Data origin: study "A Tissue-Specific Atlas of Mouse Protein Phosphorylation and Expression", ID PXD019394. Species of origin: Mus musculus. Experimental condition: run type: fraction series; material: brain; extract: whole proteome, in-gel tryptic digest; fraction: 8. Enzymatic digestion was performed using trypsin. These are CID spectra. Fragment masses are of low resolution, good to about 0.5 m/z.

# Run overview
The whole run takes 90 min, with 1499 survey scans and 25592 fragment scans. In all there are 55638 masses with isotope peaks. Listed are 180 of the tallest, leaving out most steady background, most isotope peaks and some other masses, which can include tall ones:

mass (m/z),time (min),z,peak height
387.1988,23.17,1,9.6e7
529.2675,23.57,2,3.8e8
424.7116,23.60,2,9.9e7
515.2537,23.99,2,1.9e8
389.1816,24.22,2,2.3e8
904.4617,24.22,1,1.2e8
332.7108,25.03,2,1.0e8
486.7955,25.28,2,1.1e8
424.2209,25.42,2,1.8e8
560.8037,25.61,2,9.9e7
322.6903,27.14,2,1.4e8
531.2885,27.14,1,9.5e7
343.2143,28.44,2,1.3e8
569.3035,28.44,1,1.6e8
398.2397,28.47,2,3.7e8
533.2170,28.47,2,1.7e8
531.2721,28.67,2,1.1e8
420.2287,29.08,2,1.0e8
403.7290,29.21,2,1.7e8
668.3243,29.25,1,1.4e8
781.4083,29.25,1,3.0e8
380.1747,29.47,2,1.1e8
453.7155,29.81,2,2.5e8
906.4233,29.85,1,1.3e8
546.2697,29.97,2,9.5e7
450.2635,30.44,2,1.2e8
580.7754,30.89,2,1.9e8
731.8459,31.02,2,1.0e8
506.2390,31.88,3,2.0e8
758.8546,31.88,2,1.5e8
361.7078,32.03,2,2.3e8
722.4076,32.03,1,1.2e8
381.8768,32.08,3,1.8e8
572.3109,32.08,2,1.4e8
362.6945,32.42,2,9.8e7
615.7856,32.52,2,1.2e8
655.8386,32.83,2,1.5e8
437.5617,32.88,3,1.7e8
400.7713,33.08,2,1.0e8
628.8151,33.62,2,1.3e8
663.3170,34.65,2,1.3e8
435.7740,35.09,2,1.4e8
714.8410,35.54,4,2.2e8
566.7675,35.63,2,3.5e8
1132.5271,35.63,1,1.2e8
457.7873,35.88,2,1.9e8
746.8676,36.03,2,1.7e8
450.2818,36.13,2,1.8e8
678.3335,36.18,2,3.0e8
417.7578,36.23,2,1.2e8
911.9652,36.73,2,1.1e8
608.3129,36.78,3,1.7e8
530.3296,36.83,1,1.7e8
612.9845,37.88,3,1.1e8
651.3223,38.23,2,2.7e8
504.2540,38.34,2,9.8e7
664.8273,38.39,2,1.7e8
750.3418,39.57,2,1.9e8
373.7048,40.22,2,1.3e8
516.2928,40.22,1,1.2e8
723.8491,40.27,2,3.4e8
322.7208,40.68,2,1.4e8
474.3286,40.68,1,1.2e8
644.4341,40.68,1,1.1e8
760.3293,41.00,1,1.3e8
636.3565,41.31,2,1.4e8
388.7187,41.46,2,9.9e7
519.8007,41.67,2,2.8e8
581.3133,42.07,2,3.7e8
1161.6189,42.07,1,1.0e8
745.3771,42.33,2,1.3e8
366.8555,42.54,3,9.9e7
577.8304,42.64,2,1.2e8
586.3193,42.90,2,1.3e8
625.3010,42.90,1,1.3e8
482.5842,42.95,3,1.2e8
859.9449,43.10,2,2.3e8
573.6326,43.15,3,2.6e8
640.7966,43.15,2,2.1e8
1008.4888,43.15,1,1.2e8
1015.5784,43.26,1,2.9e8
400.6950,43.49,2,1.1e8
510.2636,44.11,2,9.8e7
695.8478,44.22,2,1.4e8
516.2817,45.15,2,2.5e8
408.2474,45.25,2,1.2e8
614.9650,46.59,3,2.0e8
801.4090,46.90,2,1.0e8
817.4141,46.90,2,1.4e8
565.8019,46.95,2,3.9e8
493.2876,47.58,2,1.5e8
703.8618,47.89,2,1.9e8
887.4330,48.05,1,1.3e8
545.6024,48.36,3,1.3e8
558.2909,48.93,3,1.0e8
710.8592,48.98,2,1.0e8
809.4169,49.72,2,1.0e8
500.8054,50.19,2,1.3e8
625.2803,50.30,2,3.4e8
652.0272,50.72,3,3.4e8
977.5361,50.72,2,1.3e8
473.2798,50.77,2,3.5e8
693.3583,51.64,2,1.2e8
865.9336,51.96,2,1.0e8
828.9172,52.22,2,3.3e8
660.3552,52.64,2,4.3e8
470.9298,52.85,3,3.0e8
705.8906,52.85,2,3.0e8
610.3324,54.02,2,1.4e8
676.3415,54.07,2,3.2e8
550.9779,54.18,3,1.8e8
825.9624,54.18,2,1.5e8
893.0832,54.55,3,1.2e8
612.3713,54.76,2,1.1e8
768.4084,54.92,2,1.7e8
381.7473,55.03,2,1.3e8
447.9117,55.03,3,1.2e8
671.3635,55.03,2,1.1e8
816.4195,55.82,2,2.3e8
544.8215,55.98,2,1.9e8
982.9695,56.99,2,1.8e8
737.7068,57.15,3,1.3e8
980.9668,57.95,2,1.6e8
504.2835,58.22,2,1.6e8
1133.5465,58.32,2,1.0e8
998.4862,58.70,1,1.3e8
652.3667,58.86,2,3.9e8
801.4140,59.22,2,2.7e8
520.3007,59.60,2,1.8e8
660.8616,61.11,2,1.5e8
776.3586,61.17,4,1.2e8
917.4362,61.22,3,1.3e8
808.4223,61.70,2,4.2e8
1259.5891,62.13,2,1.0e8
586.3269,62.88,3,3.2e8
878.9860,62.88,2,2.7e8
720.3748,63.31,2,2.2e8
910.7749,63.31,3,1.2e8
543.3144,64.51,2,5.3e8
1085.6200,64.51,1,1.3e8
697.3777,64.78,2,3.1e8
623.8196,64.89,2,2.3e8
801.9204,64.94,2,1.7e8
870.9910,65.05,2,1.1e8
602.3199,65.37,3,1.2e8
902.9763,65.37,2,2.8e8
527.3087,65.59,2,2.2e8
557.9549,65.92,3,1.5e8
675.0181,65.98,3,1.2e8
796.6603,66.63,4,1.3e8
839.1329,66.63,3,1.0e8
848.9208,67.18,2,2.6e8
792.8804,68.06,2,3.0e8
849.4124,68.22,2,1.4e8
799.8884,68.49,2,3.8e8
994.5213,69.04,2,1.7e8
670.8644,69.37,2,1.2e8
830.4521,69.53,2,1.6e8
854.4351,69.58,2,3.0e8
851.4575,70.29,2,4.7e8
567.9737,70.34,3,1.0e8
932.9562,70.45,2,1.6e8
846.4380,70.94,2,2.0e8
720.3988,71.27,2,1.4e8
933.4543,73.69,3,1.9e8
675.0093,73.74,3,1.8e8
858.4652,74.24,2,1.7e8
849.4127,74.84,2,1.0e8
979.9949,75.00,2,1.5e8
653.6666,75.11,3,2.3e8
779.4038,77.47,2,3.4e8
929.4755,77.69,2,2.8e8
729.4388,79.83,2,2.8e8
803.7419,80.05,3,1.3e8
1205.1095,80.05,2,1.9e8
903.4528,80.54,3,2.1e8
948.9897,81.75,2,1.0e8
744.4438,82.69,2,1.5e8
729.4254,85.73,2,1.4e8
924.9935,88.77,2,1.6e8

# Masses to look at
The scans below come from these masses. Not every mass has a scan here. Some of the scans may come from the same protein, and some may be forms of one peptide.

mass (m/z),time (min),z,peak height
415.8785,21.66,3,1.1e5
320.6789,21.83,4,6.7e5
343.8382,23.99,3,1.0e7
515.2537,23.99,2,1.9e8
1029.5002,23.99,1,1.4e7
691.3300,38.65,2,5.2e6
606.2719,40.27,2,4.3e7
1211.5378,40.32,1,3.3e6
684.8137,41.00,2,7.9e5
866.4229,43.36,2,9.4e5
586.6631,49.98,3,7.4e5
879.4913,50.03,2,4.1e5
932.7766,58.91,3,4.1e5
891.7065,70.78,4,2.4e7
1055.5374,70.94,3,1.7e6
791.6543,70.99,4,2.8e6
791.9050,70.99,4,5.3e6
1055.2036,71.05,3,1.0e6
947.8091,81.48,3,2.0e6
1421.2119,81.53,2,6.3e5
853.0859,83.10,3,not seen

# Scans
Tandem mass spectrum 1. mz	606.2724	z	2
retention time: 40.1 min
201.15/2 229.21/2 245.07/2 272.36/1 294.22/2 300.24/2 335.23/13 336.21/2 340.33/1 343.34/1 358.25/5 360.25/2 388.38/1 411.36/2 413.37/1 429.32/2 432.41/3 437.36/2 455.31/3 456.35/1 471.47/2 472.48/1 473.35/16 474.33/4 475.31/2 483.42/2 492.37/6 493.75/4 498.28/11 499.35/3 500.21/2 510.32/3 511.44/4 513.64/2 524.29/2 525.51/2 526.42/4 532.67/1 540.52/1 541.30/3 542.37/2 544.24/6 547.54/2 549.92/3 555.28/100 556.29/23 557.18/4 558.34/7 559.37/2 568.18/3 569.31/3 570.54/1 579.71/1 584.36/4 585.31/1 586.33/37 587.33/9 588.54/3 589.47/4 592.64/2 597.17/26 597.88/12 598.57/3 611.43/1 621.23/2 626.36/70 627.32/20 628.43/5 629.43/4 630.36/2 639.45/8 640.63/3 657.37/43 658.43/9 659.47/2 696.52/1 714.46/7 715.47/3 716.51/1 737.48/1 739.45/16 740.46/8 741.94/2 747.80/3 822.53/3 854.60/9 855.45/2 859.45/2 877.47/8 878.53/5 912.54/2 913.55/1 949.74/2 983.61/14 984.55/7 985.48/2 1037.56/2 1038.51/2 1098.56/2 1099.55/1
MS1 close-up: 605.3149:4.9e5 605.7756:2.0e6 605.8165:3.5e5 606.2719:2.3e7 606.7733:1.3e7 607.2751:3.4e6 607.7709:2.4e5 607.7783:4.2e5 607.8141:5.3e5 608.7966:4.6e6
Peak assignments:
229.21 → b2
335.23 → y2
358.25 → b3
455.31 → b4-H2O
456.35 → b4-H2O M+1
473.35 → b4
474.33 → b4 M+1
498.28 → y3
499.35 → y3 M+1
555.28 → y4
556.29 → y4 M+1
558.34 → a5
586.33 → b5
587.33 → b5 M+1
597.17 → p-H2O++
626.36 → y5
627.32 → y5 M+1
639.45 → b6-H2O
640.63 → b6-H2O M+1
657.37 → b6
658.43 → b6 M+1
714.46 → b7
715.47 → b7 M+1
739.45 → y6
740.46 → y6 M+1
854.60 → y7
855.45 → y7 M+1
859.45 → b8-H2O
877.47 → b8
878.53 → b8 M+1
983.61 → y8
984.55 → y8 M+1
1037.56 → b9
Peptide call: LDEDLAGYC[Carbamidomethyl]R
Confidence in the match: 99%
Protein: 2',3'-cyclic-nucleotide 3'-phosphodiesterase (Cnp, P16330)

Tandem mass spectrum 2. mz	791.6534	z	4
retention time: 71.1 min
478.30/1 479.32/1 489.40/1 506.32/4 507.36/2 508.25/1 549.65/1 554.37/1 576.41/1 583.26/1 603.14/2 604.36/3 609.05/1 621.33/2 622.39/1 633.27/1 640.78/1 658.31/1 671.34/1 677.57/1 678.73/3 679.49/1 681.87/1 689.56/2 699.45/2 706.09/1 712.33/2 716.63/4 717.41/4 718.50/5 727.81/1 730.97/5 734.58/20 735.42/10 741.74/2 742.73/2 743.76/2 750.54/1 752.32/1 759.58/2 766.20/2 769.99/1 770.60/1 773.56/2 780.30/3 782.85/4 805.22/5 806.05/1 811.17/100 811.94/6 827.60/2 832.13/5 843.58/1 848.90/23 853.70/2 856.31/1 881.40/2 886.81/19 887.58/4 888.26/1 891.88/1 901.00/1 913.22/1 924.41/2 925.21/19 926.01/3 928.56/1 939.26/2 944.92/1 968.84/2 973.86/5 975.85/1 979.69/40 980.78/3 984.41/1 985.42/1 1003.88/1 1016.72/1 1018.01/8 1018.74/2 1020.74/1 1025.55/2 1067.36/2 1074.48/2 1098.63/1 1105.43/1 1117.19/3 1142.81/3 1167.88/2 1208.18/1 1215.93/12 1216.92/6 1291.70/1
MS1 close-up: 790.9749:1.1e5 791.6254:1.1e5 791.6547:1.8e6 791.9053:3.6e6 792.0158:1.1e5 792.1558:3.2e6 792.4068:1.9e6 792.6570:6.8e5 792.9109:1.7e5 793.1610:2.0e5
Peak assignments:
604.36 → b5-NH3
717.41 → b6-NH3
734.58 → b6 or y14++
811.17 → y23+++
832.13 → y16++
848.90 → b15++ or y24+++
886.81 → y25+++
925.21 → y26+++ or b17-NH3++
1215.93 → y23++
Peptide call: LDYDNIPTVVFSHPPIGTVGLTEDEAVHK
Confidence in the match: 99%
Protein: Glutathione reductase, mitochondrial (Gsr, P47791)

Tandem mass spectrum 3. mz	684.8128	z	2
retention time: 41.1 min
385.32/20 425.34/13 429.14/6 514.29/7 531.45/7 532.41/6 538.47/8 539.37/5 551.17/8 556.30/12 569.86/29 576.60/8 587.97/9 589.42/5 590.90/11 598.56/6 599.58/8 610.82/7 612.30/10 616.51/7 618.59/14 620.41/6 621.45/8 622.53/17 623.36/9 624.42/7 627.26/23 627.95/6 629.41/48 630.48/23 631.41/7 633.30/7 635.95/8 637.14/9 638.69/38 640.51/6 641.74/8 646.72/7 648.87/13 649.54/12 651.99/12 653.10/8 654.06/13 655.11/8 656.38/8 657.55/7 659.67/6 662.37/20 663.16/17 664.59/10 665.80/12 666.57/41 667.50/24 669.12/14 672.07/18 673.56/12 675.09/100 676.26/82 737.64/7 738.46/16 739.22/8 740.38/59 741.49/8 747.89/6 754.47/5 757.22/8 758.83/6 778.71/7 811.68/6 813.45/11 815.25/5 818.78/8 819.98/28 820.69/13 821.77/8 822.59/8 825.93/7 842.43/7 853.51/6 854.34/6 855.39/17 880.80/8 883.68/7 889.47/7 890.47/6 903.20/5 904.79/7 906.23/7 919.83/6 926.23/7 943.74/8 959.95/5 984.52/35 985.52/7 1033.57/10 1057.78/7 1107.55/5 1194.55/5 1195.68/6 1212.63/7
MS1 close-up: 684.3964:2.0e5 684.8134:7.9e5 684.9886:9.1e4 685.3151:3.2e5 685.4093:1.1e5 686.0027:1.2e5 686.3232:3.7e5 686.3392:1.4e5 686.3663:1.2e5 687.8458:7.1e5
Peak assignments: nothing assigned
Peptide call: not identified

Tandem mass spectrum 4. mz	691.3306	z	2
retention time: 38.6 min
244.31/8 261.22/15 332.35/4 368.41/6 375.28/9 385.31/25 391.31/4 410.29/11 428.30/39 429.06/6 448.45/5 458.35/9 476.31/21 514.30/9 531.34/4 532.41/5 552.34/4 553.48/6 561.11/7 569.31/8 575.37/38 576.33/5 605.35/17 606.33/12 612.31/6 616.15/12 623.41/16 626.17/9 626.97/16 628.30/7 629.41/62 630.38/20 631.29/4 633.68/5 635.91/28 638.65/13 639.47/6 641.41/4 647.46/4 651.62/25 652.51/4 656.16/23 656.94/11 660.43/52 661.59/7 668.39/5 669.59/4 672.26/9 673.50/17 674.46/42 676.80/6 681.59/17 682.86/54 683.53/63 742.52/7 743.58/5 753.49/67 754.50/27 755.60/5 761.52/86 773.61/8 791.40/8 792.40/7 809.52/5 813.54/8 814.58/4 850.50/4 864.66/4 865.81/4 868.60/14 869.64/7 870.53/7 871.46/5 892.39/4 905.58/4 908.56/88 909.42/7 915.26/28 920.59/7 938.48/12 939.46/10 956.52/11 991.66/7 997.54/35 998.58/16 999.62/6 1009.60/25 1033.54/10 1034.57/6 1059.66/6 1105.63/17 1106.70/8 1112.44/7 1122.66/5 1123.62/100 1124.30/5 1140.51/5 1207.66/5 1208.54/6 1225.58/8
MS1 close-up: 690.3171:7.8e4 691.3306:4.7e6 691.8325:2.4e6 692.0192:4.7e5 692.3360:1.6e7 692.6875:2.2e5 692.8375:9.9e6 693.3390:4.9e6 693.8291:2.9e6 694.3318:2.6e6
Peak assignments:
368.41 → b3-NH3
385.31 → b3
514.30 → b4
552.34 → y4-NH3
569.31 → y4
612.31 → b5-NH3
623.41 → y5-NH3
629.41 → b5
630.38 → b5 M+1
742.52 → b6
753.49 → y6
754.50 → y6 M+1
813.54 → b7
814.58 → b7 M+1
850.50 → y7-H2O
868.60 → y7
869.64 → y7 M+1
997.54 → y8
998.58 → y8 M+1
1033.54 → b9
1034.57 → b9 M+1
1112.44 → y9
1208.54 → y10-NH3
1225.58 → y10
Peptide call: RLDEDLAGYC[Propionamide]R
Confidence in the match: 75%
Competing matches: something unlisted 25%
Protein: 2',3'-cyclic-nucleotide 3'-phosphodiesterase (Cnp, P16330), if the peptide is right

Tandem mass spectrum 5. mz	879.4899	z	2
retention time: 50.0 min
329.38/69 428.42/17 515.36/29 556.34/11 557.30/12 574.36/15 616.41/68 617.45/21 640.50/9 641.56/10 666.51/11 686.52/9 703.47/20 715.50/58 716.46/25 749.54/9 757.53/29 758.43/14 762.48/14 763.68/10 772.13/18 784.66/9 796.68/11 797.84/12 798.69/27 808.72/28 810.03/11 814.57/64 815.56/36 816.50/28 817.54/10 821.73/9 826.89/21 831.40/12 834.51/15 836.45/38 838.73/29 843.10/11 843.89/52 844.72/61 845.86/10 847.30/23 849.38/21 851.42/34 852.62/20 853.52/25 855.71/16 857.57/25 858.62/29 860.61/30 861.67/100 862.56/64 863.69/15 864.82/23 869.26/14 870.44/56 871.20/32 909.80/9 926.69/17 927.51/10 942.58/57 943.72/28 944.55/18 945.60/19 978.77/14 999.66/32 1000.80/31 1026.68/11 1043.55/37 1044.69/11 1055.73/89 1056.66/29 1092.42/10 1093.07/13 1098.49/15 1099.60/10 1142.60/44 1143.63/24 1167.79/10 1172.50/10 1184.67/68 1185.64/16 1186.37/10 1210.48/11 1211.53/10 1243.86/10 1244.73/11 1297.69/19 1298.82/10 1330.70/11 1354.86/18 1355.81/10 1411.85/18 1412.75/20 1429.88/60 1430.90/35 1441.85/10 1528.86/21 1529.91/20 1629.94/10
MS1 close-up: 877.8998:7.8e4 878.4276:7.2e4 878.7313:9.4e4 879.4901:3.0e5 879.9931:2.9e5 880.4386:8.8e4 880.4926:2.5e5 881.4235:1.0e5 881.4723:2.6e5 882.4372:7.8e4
Peak assignments:
329.38 → y3
428.42 → y4
515.36 → y5
556.34 → b6-H2O
557.30 → b6-NH3
574.36 → b6
616.41 → y6
617.45 → y6 M+1
703.47 → b7
715.50 → y7
716.46 → y7 M+1
814.57 → y8
815.56 → y8 M+1
870.44 → p-H2O++
942.58 → y9
943.72 → y9 M+1
1026.68 → b10-NH3
1043.55 → b10
1044.69 → b10 M+1
1055.73 → y10
1056.66 → y10 M+1
1142.60 → b11
1143.63 → b11 M+1
1184.67 → y11
1185.64 → y11 M+1
1243.86 → b12
1297.69 → y12
1298.82 → y12 M+1
1330.70 → b13
1354.86 → y13
1355.81 → y13 M+1
1411.85 → b14-H2O
1429.88 → b14
1430.90 → b14 M+1
1441.85 → y14
1528.86 → y15
1529.91 → y15 M+1
1629.94 → y16
Peptide call: KTSSGLELQVVTSVPGR
Confidence in the match: 99%
Protein: Glutathione reductase, mitochondrial (Gsr, P47791)

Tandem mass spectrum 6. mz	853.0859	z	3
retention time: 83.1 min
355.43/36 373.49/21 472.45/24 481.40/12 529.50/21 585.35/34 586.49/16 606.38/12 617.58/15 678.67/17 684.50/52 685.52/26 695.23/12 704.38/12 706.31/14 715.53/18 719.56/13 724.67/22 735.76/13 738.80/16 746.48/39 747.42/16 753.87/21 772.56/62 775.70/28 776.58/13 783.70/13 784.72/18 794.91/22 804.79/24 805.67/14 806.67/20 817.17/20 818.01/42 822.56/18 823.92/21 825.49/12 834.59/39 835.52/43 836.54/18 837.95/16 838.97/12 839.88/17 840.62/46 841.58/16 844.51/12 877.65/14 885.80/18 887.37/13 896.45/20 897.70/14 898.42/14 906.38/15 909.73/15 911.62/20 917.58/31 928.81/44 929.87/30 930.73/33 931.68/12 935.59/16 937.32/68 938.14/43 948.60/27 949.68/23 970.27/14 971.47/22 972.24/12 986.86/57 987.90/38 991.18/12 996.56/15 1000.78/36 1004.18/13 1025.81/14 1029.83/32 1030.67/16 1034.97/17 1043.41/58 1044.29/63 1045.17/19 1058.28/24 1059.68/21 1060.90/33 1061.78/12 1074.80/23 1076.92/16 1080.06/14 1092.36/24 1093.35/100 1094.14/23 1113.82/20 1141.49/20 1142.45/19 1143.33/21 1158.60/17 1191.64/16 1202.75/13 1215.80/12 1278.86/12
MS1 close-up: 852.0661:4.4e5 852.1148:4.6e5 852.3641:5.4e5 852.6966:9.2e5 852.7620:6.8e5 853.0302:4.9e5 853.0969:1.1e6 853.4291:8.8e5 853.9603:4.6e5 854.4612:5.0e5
Peak assignments:
472.45 → y4
585.35 → y5
586.49 → y5 M+1
678.67 → b11++
684.50 → y6
685.52 → y6 M+1
746.48 → b6
747.42 → b6 M+1
783.70 → y7
823.92 → b13++
911.62 → y8
937.32 → b15++
948.60 → b8
986.86 → b16++
1043.41 → b17++
1074.80 → y9
1093.35 → b18++
1202.75 → y10
Peptide call: LDQLFEMADQ[Deamidated]YQYQVVLVEPK
Confidence in the match: 45%
Competing matches: LDQLFEMADQYQ[Deamidated]YQVVLVEPK 30%; LDQLFEMADQYQYQVVLVEPK at M+1 10%; something unlisted 15%
Protein: 2',3'-cyclic-nucleotide 3'-phosphodiesterase (Cnp, P16330)

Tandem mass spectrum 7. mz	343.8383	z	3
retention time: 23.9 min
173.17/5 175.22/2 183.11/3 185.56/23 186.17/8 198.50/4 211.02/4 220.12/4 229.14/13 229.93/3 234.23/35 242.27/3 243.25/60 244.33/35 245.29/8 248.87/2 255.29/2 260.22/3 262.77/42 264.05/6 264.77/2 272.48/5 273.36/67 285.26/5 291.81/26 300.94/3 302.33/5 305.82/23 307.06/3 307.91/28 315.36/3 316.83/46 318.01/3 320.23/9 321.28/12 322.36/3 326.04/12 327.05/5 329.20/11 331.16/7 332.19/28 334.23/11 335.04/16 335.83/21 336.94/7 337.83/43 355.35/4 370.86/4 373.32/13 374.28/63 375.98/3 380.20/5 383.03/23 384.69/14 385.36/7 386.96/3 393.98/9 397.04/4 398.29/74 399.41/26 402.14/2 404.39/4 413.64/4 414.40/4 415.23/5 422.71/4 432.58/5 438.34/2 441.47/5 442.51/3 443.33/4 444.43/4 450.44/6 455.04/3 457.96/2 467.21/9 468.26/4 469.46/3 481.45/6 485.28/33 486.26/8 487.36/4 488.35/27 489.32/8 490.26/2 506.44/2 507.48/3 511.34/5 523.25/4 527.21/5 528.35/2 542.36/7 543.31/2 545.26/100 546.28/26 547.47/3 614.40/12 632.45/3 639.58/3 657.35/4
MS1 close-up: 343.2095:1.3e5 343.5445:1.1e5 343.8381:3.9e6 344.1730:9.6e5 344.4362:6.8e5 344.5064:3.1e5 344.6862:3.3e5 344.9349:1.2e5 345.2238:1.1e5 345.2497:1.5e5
Peak assignments:
234.23 → b4-H2O++
243.25 → b4++
262.77 → b5-H2O++
273.36 → y5++
285.26 → b2
307.91 → y6-H2O++
316.83 → y6++
320.23 → b6-H2O++
329.20 → b6++
337.83 → p-H2O+++
373.32 → y3
393.98 → b7++
398.29 → b3
399.41 → b3 M+1
485.28 → b4
486.26 → b4 M+1
488.35 → y4
489.32 → y4 M+1
542.36 → b5
543.31 → b5 M+1
545.26 → y5
546.28 → y5 M+1
614.40 → y6-H2O
632.45 → y6
657.35 → b6
Peptide call: HFISGDEPK
Confidence in the match: 99%
Protein: 2',3'-cyclic-nucleotide 3'-phosphodiesterase (Cnp, P16330)

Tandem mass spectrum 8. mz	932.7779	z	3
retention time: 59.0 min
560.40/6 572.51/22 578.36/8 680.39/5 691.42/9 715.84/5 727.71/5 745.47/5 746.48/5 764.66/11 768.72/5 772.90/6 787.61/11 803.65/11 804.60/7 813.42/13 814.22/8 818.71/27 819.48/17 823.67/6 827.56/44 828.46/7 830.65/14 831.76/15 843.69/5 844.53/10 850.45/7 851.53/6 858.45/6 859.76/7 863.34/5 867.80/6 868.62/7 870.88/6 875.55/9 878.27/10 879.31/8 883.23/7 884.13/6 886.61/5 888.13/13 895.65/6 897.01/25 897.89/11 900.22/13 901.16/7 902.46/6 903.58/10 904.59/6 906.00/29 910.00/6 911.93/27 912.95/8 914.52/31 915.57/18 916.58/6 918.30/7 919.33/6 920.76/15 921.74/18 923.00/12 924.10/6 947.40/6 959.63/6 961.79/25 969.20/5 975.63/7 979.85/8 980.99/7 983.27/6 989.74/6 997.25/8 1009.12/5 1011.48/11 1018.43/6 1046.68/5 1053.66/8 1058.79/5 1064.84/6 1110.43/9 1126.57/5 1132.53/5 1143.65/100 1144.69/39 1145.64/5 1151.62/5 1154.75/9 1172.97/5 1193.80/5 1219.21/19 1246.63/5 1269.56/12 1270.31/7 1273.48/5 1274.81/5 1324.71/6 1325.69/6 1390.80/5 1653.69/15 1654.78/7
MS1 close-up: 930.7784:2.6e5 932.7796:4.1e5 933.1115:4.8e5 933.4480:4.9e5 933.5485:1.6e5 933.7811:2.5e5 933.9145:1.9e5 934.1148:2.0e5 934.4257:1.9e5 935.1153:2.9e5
Peak assignments:
572.51 → y11++
578.36 → y5
691.42 → y6
813.42 → y21+++
827.56 → b14++
875.55 → b8
888.13 → y16++
961.79 → y17++
975.63 → y9
1011.48 → y18++
1046.68 → y10
1053.66 → b19++
1110.43 → b20++
1143.65 → y11
1144.69 → y11 M+1
1151.62 → b10
1219.21 → y21++
1269.56 → y22++
1325.69 → b24++
1653.69 → b14
1654.78 → b14 M+1
Peptide call: GSNTC[Propionamide]ELVFEDC[Carbamidomethyl]KVPAANVLSQESK
Confidence in the match: 85%
Competing matches: something unlisted 15%
Protein: Isovaleryl-CoA dehydrogenase, mitochondrial (Ivd, Q9JHI5)

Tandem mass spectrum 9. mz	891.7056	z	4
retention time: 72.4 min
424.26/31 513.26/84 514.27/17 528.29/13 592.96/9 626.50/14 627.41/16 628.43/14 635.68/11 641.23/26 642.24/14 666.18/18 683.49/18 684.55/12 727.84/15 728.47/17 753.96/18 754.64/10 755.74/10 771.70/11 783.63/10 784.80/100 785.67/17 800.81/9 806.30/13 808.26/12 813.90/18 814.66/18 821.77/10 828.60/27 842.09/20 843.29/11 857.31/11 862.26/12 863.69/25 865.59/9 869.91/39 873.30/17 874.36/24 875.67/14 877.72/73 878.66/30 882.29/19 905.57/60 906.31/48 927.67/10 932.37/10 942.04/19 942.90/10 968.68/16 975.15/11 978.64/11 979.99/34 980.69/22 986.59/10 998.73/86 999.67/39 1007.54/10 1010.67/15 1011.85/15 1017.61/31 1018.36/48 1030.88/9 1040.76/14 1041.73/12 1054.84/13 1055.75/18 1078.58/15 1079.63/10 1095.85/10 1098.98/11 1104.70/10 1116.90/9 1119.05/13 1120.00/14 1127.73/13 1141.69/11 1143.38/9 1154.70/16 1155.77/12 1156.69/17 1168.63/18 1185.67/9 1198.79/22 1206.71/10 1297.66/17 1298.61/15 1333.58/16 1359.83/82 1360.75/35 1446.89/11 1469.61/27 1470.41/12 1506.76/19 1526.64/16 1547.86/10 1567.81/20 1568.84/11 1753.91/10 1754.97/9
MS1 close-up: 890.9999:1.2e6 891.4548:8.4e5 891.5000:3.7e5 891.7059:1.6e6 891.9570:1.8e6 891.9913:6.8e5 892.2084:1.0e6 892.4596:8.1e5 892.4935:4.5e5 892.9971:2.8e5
Peak assignments:
513.26 → y5
514.27 → y5 M+1
528.29 → b6
626.50 → y6
627.41 → b7
683.49 → y7
857.31 → y17++
869.91 → y24+++
877.72 → b16++
905.57 → y18++
998.73 → y19++
1018.36 → b19-H2O++
1119.05 → y21++
1154.70 → y12 or y33+++
1469.61 → b28++
1567.81 → b15 or y29++
1753.91 → b16
1754.97 → b16 M+1
Peptide call: TAGAQVVLTDQELQLWPSDLDKPSASEGLPPGSR at M+1
Confidence in the match: 50%
Competing matches: TAGAQVVLTDQ[Deamidated]ELQLWPSDLDKPSASEGLPPGSR 25%; TAGAQ[Deamidated]VVLTDQELQLWPSDLDKPSASEGLPPGSR 5%; TAGAQVVLTDQELQ[Deamidated]LWPSDLDKPSASEGLPPGSR 5%; something unlisted 15%
Protein: 2',3'-cyclic-nucleotide 3'-phosphodiesterase (Cnp, P16330)

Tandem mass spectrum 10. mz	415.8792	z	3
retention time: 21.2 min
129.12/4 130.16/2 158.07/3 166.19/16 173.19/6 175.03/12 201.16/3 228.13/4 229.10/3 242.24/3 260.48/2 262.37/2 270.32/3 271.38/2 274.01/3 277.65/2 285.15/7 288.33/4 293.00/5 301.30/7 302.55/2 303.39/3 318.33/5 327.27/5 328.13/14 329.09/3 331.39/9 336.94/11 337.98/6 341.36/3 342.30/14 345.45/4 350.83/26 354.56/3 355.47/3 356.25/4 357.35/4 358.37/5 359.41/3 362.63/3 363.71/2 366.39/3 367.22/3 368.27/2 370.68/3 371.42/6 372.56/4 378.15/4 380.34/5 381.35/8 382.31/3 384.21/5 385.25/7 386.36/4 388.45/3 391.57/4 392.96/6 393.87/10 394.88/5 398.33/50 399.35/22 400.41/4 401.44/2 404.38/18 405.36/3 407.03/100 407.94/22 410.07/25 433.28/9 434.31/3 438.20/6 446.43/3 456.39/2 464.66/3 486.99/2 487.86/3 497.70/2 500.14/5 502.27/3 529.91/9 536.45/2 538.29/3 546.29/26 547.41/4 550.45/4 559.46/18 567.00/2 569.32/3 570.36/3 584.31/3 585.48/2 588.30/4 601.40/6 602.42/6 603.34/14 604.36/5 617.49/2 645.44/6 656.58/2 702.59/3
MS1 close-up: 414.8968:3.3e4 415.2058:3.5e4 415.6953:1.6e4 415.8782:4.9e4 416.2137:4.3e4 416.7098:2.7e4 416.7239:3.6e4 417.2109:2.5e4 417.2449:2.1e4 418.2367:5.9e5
Peak assignments:
318.33 → y3
350.83 → b6++
398.33 → b7-H2O++
407.03 → b7++
410.07 → p-H2O+++
433.28 → y4
434.31 → y4 M+1
438.20 → b4
546.29 → y5
547.41 → y5 M+1
559.46 → y10++
601.40 → b5
645.44 → y6
Peptide call: KGDHYVLN[Deamidated]GNK
Confidence in the match: 95%
Protein: Isovaleryl-CoA dehydrogenase, mitochondrial (Ivd, Q9JHI5)

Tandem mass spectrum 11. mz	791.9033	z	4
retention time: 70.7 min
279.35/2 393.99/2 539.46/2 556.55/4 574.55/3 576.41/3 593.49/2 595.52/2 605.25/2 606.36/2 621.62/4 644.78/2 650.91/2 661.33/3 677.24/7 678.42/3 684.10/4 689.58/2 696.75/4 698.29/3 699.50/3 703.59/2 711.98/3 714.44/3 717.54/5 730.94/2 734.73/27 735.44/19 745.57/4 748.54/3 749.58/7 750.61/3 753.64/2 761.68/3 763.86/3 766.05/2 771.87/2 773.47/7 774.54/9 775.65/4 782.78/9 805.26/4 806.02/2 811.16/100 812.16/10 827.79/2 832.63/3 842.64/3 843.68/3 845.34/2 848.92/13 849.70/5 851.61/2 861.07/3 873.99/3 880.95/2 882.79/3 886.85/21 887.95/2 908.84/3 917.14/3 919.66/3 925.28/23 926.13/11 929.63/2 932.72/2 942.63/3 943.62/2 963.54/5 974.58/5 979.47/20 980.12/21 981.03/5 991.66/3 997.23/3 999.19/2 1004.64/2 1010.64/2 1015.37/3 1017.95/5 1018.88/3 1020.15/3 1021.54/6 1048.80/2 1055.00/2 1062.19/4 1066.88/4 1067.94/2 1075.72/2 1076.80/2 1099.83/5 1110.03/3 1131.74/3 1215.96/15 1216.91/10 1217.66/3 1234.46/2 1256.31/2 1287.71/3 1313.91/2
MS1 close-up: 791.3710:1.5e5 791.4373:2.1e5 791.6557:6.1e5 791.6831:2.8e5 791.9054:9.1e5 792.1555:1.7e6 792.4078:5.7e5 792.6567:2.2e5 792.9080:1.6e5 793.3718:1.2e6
Peak assignments:
698.29 → y6
734.73 → y14++
774.54 → y15-H2O++
811.16 → y23+++
848.92 → b15++
886.85 → y25+++
925.28 → y26+++ or b17-H2O++
979.47 → y27+++
1215.96 → y23++
Peptide call: LDYDN[Deamidated]IPTVVFSHPPIGTVGLTEDEAVHK
Confidence in the match: 35%
Competing matches: LDYDNIPTVVFSHPPIGTVGLTEDEAVHK at M+1 5%; something unlisted 60%
Protein: Glutathione reductase, mitochondrial (Gsr, P47791), if the peptide is right

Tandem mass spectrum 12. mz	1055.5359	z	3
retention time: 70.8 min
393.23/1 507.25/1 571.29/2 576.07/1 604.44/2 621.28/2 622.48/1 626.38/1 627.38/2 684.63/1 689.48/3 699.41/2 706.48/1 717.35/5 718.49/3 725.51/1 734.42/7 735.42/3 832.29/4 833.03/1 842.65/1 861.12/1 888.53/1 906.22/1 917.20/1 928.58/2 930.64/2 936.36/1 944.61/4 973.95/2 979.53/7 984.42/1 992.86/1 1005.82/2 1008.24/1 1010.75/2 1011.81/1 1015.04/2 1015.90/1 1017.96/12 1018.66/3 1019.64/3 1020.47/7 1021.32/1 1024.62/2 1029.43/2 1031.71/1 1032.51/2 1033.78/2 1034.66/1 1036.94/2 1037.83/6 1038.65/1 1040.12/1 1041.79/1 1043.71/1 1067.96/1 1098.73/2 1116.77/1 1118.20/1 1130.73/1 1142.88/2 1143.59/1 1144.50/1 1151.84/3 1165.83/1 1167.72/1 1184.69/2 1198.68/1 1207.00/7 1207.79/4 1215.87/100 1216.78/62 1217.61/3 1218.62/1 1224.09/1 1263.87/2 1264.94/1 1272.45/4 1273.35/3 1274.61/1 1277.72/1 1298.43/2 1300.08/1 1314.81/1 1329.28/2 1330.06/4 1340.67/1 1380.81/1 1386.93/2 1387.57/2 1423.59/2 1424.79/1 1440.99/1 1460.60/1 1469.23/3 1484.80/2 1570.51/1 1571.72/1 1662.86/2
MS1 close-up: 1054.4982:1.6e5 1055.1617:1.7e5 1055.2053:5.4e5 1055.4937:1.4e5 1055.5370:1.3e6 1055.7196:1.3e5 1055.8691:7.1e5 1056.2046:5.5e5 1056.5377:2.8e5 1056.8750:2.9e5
Peak assignments:
604.44 → b5-NH3
621.28 → b5
622.48 → b5 M+1
717.35 → b6-NH3
718.49 → b6-NH3 M+1
734.42 → b6
735.42 → b6 M+1
832.29 → y16++
979.53 → y27+++
1017.96 → y19++ or y28+++
1033.78 → b19++
1215.87 → y23++
1272.45 → y24++
Peptide call: LDYDNIPTVVFSHPPIGTVGLTEDEAVHK at M+1
Confidence in the match: 55%
Competing matches: something unlisted 45%
Protein: Glutathione reductase, mitochondrial (Gsr, P47791), if the peptide is right

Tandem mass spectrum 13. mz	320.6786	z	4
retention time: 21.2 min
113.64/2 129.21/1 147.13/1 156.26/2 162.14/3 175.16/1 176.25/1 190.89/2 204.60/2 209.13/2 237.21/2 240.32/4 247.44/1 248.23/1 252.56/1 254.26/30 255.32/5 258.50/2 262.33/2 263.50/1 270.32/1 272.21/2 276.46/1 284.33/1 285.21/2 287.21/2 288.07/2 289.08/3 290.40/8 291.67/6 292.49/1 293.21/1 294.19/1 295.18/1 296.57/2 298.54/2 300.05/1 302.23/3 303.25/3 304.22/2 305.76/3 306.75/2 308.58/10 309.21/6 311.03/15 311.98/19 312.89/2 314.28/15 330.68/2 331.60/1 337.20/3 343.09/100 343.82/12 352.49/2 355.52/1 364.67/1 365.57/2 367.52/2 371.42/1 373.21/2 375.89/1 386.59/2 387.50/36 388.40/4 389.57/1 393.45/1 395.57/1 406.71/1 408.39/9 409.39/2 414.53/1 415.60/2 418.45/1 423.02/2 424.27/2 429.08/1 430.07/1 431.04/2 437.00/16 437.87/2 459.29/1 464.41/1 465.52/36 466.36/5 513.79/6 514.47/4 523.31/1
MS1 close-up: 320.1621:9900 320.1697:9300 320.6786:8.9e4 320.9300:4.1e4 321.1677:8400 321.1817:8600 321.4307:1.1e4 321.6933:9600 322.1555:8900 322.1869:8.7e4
Peak assignments:
254.26 → b5++ or b2
311.03 → b6++
330.68 → y5++
343.09 → y9+++
387.50 → y6++
408.39 → b4
409.39 → b4 M+1
437.00 → y7++
465.52 → y8++
513.79 → y9++
Peptide call: RPPGVLHC[Propionamide]TTK
Confidence in the match: 75%
Competing matches: something unlisted 25%
Protein: 2',3'-cyclic-nucleotide 3'-phosphodiesterase (Cnp, P16330), if the peptide is right

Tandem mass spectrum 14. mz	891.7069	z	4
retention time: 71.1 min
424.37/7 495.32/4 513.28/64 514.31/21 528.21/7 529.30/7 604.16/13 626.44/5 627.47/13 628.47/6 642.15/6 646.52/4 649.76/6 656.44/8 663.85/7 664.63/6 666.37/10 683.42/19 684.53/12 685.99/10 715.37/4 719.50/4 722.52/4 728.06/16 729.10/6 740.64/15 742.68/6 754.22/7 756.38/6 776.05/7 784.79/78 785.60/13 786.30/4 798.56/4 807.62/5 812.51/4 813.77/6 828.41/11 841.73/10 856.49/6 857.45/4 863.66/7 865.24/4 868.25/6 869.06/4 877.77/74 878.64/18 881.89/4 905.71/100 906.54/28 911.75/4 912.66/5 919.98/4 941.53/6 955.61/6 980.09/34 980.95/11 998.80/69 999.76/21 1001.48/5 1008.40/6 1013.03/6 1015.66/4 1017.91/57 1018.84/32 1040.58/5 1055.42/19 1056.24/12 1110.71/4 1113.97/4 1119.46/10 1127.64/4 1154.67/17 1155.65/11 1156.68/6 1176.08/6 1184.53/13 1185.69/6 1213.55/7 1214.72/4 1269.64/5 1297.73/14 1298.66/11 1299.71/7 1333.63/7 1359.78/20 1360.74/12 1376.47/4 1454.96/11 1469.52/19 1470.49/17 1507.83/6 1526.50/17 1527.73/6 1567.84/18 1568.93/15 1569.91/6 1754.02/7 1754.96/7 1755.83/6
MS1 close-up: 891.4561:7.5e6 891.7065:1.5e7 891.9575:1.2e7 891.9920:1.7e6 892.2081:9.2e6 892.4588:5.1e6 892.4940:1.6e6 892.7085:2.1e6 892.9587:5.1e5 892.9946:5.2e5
Peak assignments: nothing assigned
Peptide call: no confident match

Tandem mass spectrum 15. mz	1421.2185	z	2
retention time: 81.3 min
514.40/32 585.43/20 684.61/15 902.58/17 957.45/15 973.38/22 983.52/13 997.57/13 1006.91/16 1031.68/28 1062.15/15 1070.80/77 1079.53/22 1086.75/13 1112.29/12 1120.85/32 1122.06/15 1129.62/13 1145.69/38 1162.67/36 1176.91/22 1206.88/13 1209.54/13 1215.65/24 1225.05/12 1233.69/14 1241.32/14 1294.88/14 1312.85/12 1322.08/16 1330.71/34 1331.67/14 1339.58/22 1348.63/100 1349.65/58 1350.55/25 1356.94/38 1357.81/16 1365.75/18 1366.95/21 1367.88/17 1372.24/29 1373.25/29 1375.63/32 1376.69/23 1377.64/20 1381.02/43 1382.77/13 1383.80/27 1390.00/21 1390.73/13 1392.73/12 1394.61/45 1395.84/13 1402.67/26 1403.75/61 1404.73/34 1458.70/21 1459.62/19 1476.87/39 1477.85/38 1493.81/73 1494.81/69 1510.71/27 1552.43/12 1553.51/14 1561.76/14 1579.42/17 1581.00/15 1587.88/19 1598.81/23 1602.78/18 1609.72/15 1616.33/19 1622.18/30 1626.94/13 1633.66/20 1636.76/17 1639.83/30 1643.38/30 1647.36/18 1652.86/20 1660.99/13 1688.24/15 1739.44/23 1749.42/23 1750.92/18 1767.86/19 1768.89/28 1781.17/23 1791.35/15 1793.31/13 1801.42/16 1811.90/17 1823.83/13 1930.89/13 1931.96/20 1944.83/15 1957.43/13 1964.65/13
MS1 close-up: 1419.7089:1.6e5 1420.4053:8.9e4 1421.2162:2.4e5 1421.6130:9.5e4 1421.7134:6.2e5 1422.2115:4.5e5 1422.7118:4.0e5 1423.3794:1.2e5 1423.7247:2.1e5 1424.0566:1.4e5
Peak assignments:
514.40 → b4
585.43 → y5
684.61 → y6
902.58 → b7
1031.68 → b8
1145.69 → b9-NH3
1162.67 → b9
1215.65 → b10-H2O
1233.69 → b10
1330.71 → b11-H2O
1348.63 → b11
1349.65 → b11 M+1
1356.94 → y22++
1365.75 → y11
1458.70 → b12-H2O
1459.62 → b12-H2O M+1
1476.87 → b12
1477.85 → b12 M+1
1493.81 → y12
1494.81 → y12 M+1
1639.83 → b13
1750.92 → b14-NH3
1767.86 → b14
1930.89 → b15
Peptide call: ERLDQLFEMADQYQYQVVLVEPK
Confidence in the match: 90%
Protein: 2',3'-cyclic-nucleotide 3'-phosphodiesterase (Cnp, P16330)

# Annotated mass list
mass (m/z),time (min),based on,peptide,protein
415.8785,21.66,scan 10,KGDHYVLN[Deamidated]GNK,Ivd
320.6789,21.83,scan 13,RPPGVLHC[Propionamide]TTK (uncertain),"Cnp, if the peptide is right"
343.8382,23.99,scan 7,HFISGDEPK,Cnp
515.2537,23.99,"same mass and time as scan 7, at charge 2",HFISGDEPK,Cnp
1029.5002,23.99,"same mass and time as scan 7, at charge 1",HFISGDEPK,Cnp
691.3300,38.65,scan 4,RLDEDLAGYC[Propionamide]R (uncertain),"Cnp, if the peptide is right"
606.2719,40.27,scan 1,LDEDLAGYC[Carbamidomethyl]R,Cnp
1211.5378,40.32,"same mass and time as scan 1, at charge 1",LDEDLAGYC[Carbamidomethyl]R,Cnp
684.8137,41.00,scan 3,unlabelled,-
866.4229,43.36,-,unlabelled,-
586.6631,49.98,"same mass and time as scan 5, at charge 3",KTSSGLELQVVTSVPGR,Gsr
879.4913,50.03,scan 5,KTSSGLELQVVTSVPGR,Gsr
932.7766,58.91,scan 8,GSNTC[Propionamide]ELVFEDC[Carbamidomethyl]KVPAANVLSQESK,Ivd
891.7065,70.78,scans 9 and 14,TAGAQVVLTDQELQLWPSDLDKPSASEGLPPGSR at M+1 (modification uncertain),Cnp
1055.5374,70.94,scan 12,LDYDNIPTVVFSHPPIGTVGLTEDEAVHK at M+1 (uncertain),"Gsr, if the peptide is right"
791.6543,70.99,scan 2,LDYDNIPTVVFSHPPIGTVGLTEDEAVHK,Gsr
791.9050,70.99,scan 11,LDYDN[Deamidated]IPTVVFSHPPIGTVGLTEDEAVHK (only a guess),"Gsr, if the peptide is right"
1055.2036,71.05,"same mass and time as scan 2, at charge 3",LDYDNIPTVVFSHPPIGTVGLTEDEAVHK,Gsr
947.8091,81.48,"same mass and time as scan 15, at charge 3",ERLDQLFEMADQYQYQVVLVEPK,Cnp
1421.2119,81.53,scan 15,ERLDQLFEMADQYQYQVVLVEPK,Cnp
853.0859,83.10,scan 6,LDQLFEMADQ[Deamidated]YQYQVVLVEPK (modification uncertain),Cnp

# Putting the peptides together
- Scans 1, 6, 7, 9 and 15: 5 peptides of 2',3'-cyclic-nucleotide 3'-phosphodiesterase (Cnp, P16330). These scans cover residues 103-112, 128-150, 224-232 and 294-327 of its 420 residues. Scans 4 and 13 may belong here too.
- Scans 2 and 5: 2 peptides of Glutathione reductase, mitochondrial (Gsr, P47791). These scans cover residues 278-294 and 384-412 of its 500 residues. Scans 11 and 12 may belong here too.
- Scans 8 and 10: 2 peptides of Isovaleryl-CoA dehydrogenase, mitochondrial (Ivd, Q9JHI5). These scans cover residues 184-194 and 248-272 of its 424 residues.